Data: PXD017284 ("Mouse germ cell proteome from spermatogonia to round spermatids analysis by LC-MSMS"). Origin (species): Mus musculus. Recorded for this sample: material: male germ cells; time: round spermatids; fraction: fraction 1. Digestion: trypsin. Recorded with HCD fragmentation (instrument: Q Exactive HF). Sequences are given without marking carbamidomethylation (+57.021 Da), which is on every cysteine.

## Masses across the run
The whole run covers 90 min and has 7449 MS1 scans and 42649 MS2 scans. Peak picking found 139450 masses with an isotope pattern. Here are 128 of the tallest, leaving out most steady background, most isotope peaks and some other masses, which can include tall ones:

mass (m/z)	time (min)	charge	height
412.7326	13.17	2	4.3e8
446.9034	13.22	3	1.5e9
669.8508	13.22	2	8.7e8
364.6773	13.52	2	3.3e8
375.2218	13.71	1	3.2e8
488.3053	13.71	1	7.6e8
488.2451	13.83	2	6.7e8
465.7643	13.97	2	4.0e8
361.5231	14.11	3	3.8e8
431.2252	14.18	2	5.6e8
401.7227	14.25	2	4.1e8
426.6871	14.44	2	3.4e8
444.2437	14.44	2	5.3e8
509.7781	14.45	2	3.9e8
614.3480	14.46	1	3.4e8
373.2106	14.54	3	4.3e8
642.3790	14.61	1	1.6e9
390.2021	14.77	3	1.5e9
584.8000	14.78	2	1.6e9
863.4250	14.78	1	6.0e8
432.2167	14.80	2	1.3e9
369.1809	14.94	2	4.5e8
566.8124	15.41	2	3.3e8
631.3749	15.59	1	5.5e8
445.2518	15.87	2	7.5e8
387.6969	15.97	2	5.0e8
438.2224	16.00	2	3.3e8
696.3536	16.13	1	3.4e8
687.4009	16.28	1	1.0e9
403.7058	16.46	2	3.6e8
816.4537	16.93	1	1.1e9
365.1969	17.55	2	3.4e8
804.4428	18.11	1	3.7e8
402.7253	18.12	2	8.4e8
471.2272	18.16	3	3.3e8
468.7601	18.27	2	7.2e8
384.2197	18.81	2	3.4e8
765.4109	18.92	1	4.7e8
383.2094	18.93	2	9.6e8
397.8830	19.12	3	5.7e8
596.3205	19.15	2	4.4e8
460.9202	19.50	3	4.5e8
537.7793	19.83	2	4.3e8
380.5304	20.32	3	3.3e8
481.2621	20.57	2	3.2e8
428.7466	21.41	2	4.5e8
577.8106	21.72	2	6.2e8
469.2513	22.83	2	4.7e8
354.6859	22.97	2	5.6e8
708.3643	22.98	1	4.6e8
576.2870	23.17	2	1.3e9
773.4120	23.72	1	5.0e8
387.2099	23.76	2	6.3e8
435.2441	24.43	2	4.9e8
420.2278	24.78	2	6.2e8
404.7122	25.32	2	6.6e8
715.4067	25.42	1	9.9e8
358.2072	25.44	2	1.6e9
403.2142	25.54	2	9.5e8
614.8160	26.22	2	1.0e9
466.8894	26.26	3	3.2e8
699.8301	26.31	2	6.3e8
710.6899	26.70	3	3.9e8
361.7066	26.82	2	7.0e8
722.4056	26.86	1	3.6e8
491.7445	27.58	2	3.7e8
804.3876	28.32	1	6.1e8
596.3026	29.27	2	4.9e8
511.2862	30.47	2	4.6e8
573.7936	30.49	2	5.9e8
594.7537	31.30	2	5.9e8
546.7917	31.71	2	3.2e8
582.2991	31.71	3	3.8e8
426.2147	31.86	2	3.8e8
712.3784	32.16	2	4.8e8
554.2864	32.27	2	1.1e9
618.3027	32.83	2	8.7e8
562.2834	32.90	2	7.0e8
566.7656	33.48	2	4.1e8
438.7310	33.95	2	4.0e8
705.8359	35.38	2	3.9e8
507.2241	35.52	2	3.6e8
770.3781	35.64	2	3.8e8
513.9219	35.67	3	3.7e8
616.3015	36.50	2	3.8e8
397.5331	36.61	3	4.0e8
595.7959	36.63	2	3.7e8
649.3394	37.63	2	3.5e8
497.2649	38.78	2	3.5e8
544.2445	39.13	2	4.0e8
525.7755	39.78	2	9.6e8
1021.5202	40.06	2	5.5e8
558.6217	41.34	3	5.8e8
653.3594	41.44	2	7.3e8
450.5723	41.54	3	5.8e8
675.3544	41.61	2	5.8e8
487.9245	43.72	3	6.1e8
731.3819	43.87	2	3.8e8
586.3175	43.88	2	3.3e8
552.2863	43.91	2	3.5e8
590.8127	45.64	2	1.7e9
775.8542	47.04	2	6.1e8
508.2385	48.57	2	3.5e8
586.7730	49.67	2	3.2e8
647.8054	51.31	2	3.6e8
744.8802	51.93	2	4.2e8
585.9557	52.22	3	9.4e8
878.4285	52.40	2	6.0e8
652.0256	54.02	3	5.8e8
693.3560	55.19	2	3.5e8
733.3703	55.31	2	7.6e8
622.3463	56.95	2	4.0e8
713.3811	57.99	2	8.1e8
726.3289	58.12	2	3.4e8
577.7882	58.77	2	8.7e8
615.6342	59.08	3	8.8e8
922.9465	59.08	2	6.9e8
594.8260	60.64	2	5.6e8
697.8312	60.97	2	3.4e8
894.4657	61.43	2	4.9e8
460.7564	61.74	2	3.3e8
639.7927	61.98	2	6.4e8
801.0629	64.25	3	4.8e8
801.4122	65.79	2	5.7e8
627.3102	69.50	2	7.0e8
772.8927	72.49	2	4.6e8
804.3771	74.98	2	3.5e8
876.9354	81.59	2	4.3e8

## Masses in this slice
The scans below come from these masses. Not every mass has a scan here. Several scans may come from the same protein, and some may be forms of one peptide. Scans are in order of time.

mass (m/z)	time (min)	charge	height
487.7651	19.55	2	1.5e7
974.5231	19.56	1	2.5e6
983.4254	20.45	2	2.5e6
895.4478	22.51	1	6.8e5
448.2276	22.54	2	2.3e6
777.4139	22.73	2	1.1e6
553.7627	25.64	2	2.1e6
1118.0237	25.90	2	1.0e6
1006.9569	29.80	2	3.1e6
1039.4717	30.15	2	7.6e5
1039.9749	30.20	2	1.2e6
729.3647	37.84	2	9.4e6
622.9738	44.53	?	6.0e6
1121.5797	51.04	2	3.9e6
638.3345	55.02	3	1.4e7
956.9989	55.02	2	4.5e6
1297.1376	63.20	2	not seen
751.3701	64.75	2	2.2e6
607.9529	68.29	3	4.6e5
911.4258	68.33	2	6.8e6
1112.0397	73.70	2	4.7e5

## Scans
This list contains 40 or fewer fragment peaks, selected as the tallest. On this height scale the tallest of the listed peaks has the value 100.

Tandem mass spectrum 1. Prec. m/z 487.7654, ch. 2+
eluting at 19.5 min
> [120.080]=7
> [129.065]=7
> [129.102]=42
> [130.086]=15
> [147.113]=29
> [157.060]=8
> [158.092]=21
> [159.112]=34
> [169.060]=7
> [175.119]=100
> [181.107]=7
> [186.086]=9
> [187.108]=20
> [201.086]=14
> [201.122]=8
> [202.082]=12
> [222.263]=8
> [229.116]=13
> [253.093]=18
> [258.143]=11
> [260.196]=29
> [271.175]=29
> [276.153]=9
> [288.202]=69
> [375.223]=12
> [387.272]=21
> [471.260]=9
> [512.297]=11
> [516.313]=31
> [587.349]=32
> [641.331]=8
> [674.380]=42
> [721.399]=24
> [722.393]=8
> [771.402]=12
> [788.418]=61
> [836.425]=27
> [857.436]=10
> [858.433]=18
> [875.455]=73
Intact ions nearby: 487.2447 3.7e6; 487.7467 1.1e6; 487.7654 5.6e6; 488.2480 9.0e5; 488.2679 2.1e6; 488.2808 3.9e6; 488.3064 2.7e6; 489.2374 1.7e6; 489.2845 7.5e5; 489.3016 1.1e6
Proposed peptide: VSNSAEVIR
Estimated confidence: 0.99
Protein: DNA repair protein XRCC4 (Xrcc4, Q924T3)
Peak assignments: 158.092 = y1-NH3+, 159.112 = a2+, 175.119 = y1+, 187.108 = b2+, 201.086 = internal AE, 201.122 = internal EV-CO, 202.082 = internal SN, 229.116 = internal EV, 271.175 = y2-NH3+, 288.202 = y2+, 387.272 = y3+, 516.313 = y4+, 587.349 = y5+, 674.380 = y6+, 771.402 = y7-NH3+, 788.418 = y7+, 858.433 = y8-NH3+, 875.455 = y8+

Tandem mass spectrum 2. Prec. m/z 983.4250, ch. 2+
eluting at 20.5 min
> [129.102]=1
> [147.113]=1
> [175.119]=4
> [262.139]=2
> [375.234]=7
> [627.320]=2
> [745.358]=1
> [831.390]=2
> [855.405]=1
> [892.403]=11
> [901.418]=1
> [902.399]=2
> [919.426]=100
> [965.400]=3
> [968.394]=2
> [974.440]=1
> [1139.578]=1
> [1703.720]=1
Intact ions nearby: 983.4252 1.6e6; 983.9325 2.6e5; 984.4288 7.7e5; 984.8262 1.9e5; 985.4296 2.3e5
Proposed peptide: RSPATNPVSSSGGGMSDDDK via the M+1 peak
Estimated confidence: 0.60
Other contenders: KPYKCSECDKCFTDK (0.05)
More than one sequence is compatible with the scan.
Protein: Conserved oligomeric Golgi complex subunit 2 (Cog2, Q921L5), if the peptide is right
Peak assignments under the best match: 129.102 = y1-H2O+, 147.113 = y1+, 262.139 = y2+, 627.320 = b6+, 974.440 = prec-NH3++, 1703.720 = b18+

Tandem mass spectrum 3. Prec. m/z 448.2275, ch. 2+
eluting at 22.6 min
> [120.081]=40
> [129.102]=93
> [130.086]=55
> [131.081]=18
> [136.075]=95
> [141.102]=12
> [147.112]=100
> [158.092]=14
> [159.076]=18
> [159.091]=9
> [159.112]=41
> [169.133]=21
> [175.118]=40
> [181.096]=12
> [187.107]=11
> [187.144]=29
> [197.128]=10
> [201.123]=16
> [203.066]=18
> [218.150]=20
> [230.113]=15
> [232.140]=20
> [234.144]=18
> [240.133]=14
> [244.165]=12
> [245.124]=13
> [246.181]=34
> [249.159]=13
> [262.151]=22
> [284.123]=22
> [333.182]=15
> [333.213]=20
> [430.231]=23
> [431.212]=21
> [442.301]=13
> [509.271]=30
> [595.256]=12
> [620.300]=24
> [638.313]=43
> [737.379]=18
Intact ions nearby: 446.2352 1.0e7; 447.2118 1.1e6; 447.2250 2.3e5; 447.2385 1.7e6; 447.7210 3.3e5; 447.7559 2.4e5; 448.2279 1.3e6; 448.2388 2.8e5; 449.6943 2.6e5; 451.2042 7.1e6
Proposed peptide: ASVESGFAK
Estimated confidence: 0.99
Protein: Ferroptosis suppressor protein 1 (Aifm2, Q8BUE4)
Peak assignments: 120.081 = Imm-F, 129.102 = y1-H2O+, 130.086 = y1-NH3+, 131.081 = a2+, 147.112 = y1+, 159.076 = b2+, 201.123 = y2-NH3+, 218.150 = y2+, 240.133 = b3-H2O+, 509.271 = y5+, 620.300 = y6-H2O+, 638.313 = y6+, 737.379 = y7+

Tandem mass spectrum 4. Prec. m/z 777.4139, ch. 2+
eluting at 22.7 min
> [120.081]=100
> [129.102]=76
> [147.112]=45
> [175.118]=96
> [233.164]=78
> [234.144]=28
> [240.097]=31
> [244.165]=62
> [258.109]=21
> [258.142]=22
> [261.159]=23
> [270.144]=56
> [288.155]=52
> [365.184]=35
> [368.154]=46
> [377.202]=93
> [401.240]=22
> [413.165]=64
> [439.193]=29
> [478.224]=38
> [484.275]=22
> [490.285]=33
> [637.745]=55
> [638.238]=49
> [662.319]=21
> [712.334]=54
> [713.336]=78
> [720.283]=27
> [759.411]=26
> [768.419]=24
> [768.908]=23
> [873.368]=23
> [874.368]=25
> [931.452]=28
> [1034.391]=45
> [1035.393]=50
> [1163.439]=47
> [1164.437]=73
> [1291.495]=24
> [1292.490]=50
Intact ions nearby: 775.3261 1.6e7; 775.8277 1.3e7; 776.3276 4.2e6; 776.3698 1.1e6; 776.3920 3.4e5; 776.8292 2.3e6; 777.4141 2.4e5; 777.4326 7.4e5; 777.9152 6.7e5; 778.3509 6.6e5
Proposed peptide: QQQALEEQGLGKPK
Estimated confidence: 0.60
Protein: Calmodulin-regulated spectrin-associated protein 1 (Camsap1, A2AHC3), if the peptide is right
Peak assignments: 129.102 = y1-H2O+, 147.112 = y1+, 240.097 = b2-NH3+, 244.165 = y2+, 368.154 = b3-NH3+, 439.193 = b4-NH3+, 768.419 = prec-H2O++, 768.908 = prec-NH3++

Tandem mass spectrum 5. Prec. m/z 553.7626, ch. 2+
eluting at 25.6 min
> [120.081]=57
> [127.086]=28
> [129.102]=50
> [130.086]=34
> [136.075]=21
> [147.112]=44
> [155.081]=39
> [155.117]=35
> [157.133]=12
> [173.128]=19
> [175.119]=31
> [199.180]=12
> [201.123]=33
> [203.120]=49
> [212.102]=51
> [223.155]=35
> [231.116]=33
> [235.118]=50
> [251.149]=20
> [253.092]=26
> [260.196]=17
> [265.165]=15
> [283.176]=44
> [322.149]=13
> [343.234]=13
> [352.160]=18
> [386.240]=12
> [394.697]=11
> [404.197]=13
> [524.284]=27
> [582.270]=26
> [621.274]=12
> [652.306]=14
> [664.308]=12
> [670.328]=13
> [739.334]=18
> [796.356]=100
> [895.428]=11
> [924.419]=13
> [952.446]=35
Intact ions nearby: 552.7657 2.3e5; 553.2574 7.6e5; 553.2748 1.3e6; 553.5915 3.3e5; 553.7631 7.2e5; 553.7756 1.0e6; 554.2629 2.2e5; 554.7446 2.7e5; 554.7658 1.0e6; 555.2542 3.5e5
Proposed peptide: GPGVGSGFSGER
Estimated confidence: 0.99
Protein: Protein HGH1 homolog (Hgh1, Q8C3I8)
Peak assignments: 120.081 = Imm-F, 127.086 = a2+, 155.081 = b2+, 175.119 = y1+, 212.102 = b3+, 652.306 = y6+, 739.334 = y7+, 796.356 = y8+, 895.428 = y9+, 952.446 = y10+

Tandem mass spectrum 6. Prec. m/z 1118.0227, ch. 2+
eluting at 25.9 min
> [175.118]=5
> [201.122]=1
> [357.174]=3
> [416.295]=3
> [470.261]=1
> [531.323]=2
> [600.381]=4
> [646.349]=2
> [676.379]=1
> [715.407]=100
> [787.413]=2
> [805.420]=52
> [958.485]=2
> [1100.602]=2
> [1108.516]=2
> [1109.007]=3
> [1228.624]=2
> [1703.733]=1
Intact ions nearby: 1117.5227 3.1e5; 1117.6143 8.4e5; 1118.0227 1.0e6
Proposed peptide: RSPATNPVSSSGGGMSDDDKIR via the M+1 peak
Estimated confidence: 0.60
Protein: Conserved oligomeric Golgi complex subunit 2 (Cog2, Q921L5), if the peptide is right
Peak assignments: 175.118 = y1+, 357.174 = internal SPAT, 416.295 = y3+, 531.323 = y4+, 646.349 = y5+, 1108.516 = prec-H2O++, 1109.007 = prec-NH3++, 1703.733 = b18+

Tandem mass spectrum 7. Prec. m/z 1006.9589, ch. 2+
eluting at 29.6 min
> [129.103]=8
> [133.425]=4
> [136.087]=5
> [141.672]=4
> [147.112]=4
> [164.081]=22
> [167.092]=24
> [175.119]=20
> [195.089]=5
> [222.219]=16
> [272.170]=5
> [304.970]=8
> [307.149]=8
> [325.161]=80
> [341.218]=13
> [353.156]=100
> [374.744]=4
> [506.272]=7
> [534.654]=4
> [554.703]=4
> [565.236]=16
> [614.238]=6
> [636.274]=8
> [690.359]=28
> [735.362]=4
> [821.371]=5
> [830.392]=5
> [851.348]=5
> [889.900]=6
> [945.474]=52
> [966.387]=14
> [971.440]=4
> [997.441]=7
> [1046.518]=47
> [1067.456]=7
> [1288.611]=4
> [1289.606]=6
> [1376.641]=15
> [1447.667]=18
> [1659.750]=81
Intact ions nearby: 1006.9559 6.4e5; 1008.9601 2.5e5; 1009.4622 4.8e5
Proposed peptide: ASGHPDASQDTPGTPSPSFR via the M+1 peak
Estimated confidence: 0.99
Protein: Mage-g2 (Nscme3l, Q99PB1)
Peak assignments: 167.092 = internal GH-CO, 175.119 = y1+, 195.089 = internal GH, 325.161 = a4+, 353.156 = b4+, 506.272 = y4+, 565.236 = b6+, 614.238 = internal PDASQD, 636.274 = b7+, 690.359 = y6+, 821.371 = y16-H2O++, 830.392 = y16++, 851.348 = b9+, 889.900 = y17-H2O++, 945.474 = y9+, 966.387 = b10+, 997.441 = prec-H2O++, 1046.518 = y10+, 1289.606 = y12+, 1376.641 = y13+, 1447.667 = y14+, 1659.750 = y16+

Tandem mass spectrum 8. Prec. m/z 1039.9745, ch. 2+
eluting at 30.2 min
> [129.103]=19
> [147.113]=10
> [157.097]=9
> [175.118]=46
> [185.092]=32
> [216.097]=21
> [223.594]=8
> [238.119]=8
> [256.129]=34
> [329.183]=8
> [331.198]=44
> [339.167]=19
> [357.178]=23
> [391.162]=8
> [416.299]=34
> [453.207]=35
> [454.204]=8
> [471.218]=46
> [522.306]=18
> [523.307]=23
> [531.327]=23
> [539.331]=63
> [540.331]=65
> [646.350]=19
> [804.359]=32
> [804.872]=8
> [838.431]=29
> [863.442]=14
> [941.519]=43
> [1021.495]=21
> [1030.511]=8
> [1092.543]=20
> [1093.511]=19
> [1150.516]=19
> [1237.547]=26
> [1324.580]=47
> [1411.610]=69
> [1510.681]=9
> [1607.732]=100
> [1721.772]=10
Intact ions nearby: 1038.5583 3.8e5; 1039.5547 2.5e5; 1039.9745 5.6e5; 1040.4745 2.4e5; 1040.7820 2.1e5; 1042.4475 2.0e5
Proposed peptide: SPATNPVSSSGGGMSDDDKIR via the M+1 peak
Estimated confidence: 0.99
Protein: Conserved oligomeric Golgi complex subunit 2 (Cog2, Q921L5)
Peak assignments: 157.097 = a2+, 175.118 = y1+, 185.092 = b2+, 216.097 = internal TN, 238.119 = b3-H2O+, 256.129 = b3+, 329.183 = a4+, 339.167 = b4-H2O+, 357.178 = b4+, 416.299 = y3+, 453.207 = b5-H2O+, 471.218 = b5+, 531.327 = y4+, 646.350 = y5+, 1150.516 = y11+, 1237.547 = y12+, 1324.580 = y13+, 1411.610 = y14+, 1510.681 = y15+, 1607.732 = y16+, 1721.772 = y17+

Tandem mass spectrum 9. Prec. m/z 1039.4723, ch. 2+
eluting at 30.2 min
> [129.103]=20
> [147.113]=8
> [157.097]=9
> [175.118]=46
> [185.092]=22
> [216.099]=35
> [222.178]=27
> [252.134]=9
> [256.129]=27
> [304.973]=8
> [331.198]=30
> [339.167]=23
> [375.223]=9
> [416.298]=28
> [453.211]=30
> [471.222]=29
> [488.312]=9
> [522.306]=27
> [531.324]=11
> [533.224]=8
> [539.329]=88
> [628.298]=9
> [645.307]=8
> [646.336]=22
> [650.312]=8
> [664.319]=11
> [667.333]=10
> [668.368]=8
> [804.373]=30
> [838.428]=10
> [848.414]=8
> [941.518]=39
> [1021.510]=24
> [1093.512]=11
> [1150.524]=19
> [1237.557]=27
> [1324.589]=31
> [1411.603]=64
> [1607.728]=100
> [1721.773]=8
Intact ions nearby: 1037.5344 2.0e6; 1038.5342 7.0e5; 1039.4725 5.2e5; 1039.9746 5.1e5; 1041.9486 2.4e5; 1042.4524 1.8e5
Proposed peptide: SPATNPVSSSGGGMSDDDKIR
Estimated confidence: 0.99
Protein: Conserved oligomeric Golgi complex subunit 2 (Cog2, Q921L5)
Peak assignments: 157.097 = a2+, 175.118 = y1+, 185.092 = b2+, 216.099 = internal TN, 256.129 = b3+, 339.167 = b4-H2O+, 416.298 = y3+, 453.211 = b5-H2O+, 471.222 = b5+, 531.324 = y4+, 650.312 = b7-NH3+, 667.333 = b7+, 804.373 = y16++, 848.414 = y7+, 1093.512 = y10+, 1150.524 = y11+, 1237.557 = y12+, 1324.589 = y13+, 1411.603 = y14+, 1607.728 = y16+, 1721.773 = y17+

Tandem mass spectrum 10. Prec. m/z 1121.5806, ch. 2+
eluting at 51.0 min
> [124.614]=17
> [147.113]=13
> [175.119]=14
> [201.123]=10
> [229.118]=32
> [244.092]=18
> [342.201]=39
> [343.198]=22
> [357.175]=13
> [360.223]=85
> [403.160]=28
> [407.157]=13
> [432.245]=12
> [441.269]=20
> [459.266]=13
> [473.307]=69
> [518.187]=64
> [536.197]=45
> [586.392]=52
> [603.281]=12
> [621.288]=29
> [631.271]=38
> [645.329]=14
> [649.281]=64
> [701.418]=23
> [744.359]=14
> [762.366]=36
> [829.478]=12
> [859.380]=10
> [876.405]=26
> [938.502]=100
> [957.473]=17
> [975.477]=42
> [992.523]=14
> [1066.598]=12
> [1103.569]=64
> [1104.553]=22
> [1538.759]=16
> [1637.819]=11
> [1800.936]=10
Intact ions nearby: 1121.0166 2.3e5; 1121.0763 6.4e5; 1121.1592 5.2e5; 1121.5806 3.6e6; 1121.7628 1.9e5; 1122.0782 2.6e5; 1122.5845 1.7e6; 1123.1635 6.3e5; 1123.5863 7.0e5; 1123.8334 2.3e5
Proposed peptide: unidentified

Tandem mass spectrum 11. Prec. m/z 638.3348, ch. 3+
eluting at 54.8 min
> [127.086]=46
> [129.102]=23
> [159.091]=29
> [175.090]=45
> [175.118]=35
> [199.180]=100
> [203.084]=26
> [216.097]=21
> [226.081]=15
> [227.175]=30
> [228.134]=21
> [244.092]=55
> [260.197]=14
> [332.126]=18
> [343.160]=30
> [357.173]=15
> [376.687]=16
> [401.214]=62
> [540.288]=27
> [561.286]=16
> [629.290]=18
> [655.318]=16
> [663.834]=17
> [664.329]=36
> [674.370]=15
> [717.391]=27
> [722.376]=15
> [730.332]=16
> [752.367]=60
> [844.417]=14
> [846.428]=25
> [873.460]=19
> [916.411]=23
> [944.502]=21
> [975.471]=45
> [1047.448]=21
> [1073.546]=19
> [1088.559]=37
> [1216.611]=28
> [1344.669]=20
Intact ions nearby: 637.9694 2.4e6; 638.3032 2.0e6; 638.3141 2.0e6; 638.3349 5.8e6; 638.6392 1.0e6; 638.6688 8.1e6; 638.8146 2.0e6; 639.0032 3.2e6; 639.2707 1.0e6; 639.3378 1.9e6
Proposed peptide: LLNEVQQLEESTKPER
Estimated confidence: 0.99
Protein: DNA repair protein XRCC4 (Xrcc4, Q924T3)
Peak assignments: 175.118 = y1+, 199.180 = a2+, 216.097 = internal NE-CO, 226.081 = internal NE-H2O, 227.175 = b2+, 228.134 = internal LN, 244.092 = internal NE, 343.160 = internal NEV, 357.173 = internal LNE, 401.214 = y3+, 663.834 = y11-H2O++, 664.329 = y11-NH3++, 717.391 = y6+, 722.376 = y12++, 846.428 = y7+, 975.471 = y8+, 1088.559 = y9+, 1216.611 = y10+, 1344.669 = y11+

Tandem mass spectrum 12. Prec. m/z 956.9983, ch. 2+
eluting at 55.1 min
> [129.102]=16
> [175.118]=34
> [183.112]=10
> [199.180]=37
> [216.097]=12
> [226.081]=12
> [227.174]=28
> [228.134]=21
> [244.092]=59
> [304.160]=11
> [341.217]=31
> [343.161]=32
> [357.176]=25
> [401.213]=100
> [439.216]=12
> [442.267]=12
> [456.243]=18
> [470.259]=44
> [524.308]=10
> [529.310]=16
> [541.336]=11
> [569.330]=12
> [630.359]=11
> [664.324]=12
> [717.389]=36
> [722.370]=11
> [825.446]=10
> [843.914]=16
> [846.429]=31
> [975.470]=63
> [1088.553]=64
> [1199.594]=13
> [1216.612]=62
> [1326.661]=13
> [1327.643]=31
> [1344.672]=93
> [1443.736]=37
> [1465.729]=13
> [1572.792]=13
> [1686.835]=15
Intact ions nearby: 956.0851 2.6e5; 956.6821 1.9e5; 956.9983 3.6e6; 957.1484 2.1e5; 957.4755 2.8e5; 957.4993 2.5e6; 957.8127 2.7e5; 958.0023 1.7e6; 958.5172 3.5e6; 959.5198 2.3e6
The same neutral mass as scan 11, in a different charge state and at about the same time. Shared peaks include that scan's y3+, y6+, y7+, y8+, y9+, y10+, y11+ and y12++.
Proposed peptide: LLNEVQQLEESTKPER
Estimated confidence: 0.99
Protein: DNA repair protein XRCC4 (Xrcc4, Q924T3)
Peak assignments: 175.118 = y1+, 199.180 = a2+, 216.097 = internal NE-CO, 226.081 = internal NE-H2O, 227.174 = b2+, 228.134 = internal LN, 244.092 = internal NE, 304.160 = y2+, 341.217 = b3+, 343.161 = internal NEV, 357.176 = internal LNE, 401.213 = y3+, 442.267 = a4+, 456.243 = internal LNEV, 470.259 = b4+, 529.310 = y4+, 541.336 = a5+, 569.330 = b5+, 630.359 = y5+, 664.324 = y11-NH3++, 717.389 = y6+, 722.370 = y12++, 825.446 = b7+, 843.914 = y14++, 846.429 = y7+, 975.470 = y8+, 1088.553 = y9+, 1199.594 = y10-NH3+, 1216.612 = y10+, 1326.661 = y11-H2O+, 1327.643 = y11-NH3+, 1344.672 = y11+, 1443.736 = y12+, 1572.792 = y13+, 1686.835 = y14+

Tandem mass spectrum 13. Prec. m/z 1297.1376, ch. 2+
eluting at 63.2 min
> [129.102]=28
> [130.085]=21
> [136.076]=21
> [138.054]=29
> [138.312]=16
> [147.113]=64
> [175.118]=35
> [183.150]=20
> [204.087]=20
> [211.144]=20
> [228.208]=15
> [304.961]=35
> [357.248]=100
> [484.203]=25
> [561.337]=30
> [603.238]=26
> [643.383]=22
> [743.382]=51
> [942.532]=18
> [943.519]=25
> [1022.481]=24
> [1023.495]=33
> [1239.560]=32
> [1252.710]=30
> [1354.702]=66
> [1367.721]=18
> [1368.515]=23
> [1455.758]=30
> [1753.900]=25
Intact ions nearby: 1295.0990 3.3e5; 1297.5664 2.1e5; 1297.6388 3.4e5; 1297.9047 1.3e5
Proposed peptide: KGIYVMESDDTPVTDADLSQAPIK
Estimated confidence: 0.90
Protein: Calmodulin-regulated spectrin-associated protein 1 (Camsap1, A2AHC3)
Peak assignments: 129.102 = y1-H2O+, 130.085 = y1-NH3+, 136.076 = Imm-Y, 147.113 = y1+, 183.150 = internal PI-CO, 211.144 = internal PI, 357.248 = y3+, 561.337 = b5+, 643.383 = y6+, 942.532 = y9+, 1023.495 = b9+, 1239.560 = b11+, 1354.702 = y13+, 1455.758 = y14+

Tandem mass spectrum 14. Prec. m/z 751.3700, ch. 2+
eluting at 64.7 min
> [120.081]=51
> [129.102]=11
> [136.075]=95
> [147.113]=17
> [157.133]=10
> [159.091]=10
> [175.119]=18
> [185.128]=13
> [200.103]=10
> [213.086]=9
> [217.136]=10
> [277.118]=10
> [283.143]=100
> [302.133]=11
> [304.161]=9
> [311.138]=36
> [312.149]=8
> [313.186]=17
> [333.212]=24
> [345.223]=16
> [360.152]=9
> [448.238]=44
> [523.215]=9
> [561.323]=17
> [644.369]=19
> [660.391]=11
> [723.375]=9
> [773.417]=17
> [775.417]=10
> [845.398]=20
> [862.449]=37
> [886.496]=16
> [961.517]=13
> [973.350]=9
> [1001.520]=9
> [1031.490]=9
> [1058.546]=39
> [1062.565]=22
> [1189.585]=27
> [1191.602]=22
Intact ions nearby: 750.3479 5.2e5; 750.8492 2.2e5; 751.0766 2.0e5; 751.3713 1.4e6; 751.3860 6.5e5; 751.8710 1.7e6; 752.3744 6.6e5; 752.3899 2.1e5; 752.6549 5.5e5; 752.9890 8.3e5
Proposed peptide: YFETVSDVLN(+0.98)SVK
Estimated confidence: 0.99
Protein: Conserved oligomeric Golgi complex subunit 2 (Cog2, Q921L5)
Peak assignments: 120.081 = Imm-F, 129.102 = y1-H2O+, 136.075 = Imm-Y, 147.113 = y1+, 277.118 = internal FE, 283.143 = a2+, 302.133 = internal VSD, 311.138 = b2+, 333.212 = y3+, 448.238 = y4+, 523.215 = b4-H2O+, 561.323 = y5+, 660.391 = y6+, 775.417 = y7+, 862.449 = y8+, 961.517 = y9+, 1062.565 = y10+, 1191.602 = y11+

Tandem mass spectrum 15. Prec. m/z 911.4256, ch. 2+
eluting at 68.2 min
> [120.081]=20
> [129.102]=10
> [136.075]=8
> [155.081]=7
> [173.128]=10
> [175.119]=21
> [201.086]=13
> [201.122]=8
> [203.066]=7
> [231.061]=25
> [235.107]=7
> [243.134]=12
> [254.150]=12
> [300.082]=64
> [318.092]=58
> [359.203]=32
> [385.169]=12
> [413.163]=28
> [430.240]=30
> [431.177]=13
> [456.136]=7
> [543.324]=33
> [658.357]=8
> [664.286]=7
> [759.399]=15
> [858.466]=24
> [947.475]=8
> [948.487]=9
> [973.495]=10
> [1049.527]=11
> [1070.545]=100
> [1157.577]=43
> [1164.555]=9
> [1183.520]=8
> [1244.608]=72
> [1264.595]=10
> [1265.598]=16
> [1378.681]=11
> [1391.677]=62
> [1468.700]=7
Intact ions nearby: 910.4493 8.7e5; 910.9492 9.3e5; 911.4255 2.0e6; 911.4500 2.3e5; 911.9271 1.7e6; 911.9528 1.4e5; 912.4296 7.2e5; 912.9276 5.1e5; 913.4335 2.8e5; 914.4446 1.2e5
Proposed peptide: DDSIFSSPDVTDIAPSR
Estimated confidence: 0.99
Protein: DNA repair protein XRCC4 (Xrcc4, Q924T3)
Peak assignments: 120.081 = Imm-F, 173.128 = internal SI-CO, 175.119 = y1+, 201.122 = internal SI, 203.066 = a2+, 231.061 = b2+, 235.107 = internal FS, 300.082 = b3-H2O+, 318.092 = b3+, 359.203 = y3+, 413.163 = b4-H2O+, 430.240 = y4+, 431.177 = b4+, 543.324 = y5+, 759.399 = y7+, 858.466 = y8+, 973.495 = y9+, 1070.545 = y10+, 1157.577 = y11+, 1244.608 = y12+, 1391.677 = y13+

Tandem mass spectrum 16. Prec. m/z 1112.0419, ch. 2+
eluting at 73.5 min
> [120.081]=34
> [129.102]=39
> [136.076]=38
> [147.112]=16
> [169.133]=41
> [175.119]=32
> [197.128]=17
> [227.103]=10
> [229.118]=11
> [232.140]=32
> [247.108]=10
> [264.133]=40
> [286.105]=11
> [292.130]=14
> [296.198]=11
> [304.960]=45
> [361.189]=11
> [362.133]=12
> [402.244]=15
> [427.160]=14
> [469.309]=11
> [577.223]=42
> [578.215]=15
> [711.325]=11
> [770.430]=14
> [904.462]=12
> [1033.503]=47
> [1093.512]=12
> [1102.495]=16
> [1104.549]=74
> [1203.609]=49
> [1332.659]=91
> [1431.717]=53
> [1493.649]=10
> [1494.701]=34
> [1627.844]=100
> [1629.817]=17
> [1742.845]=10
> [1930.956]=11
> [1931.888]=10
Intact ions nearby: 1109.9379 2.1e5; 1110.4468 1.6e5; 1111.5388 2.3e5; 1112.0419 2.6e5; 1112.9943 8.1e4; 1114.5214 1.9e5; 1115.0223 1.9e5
Proposed peptide: QYSTDPVVEVAETCQLAVGR via the M+1 peak
Estimated confidence: 0.99
Protein: Deoxyhypusine hydroxylase (Dohh, Q99LN9)
Peak assignments: 136.076 = Imm-Y, 169.133 = internal PV-CO, 175.119 = y1+, 197.128 = internal PV, 229.118 = internal VE, 232.140 = y2+, 264.133 = a2+, 292.130 = b2+, 296.198 = internal PVV, 362.133 = b3-NH3+, 402.244 = y4+, 577.223 = b5-H2O+, 578.215 = b5-NH3+, 904.462 = y8+, 1033.503 = y9+, 1104.549 = y10+, 1203.609 = y11+, 1332.659 = y12+, 1431.717 = y13+, 1627.844 = y15+, 1742.845 = y16+, 1930.956 = y18+

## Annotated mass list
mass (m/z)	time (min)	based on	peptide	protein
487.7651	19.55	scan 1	VSNSAEVIR	Xrcc4
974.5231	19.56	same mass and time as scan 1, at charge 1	VSNSAEVIR	Xrcc4
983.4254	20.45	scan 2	RSPATNPVSSSGGGMSDDDK via the M+1 peak (uncertain)	Cog2, if the peptide is right
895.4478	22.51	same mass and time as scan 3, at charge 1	ASVESGFAK	Aifm2
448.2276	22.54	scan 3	ASVESGFAK	Aifm2
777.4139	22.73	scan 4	QQQALEEQGLGKPK (uncertain)	Camsap1, if the peptide is right
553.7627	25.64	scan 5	GPGVGSGFSGER	Hgh1
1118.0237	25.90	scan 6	RSPATNPVSSSGGGMSDDDKIR via the M+1 peak (uncertain)	Cog2, if the peptide is right
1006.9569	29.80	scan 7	ASGHPDASQDTPGTPSPSFR via the M+1 peak	Nscme3l
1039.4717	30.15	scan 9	SPATNPVSSSGGGMSDDDKIR	Cog2
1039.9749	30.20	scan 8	SPATNPVSSSGGGMSDDDKIR via the M+1 peak	Cog2
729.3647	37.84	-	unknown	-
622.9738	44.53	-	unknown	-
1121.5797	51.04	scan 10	unknown	-
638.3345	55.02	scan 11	LLNEVQQLEESTKPER	Xrcc4
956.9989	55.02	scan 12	LLNEVQQLEESTKPER	Xrcc4
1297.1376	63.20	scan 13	KGIYVMESDDTPVTDADLSQAPIK	Camsap1
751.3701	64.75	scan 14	YFETVSDVLN(+0.98)SVK	Cog2
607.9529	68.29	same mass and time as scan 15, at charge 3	DDSIFSSPDVTDIAPSR	Xrcc4
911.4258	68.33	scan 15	DDSIFSSPDVTDIAPSR	Xrcc4
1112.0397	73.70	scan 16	QYSTDPVVEVAETCQLAVGR via the M+1 peak	Dohh

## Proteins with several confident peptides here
- Scans 1, 11, 12 and 15: 3 peptides of DNA repair protein XRCC4 (Xrcc4, Q924T3). These scans cover residues 116-124, 197-212 and 248-264 of its 326 residues.
- Scans 8, 9 and 14: 2 peptides of Conserved oligomeric Golgi complex subunit 2 (Cog2, Q921L5). These scans cover residues 638-650 and 665-685 of its 731 residues. Scans 2 and 6 may belong here too.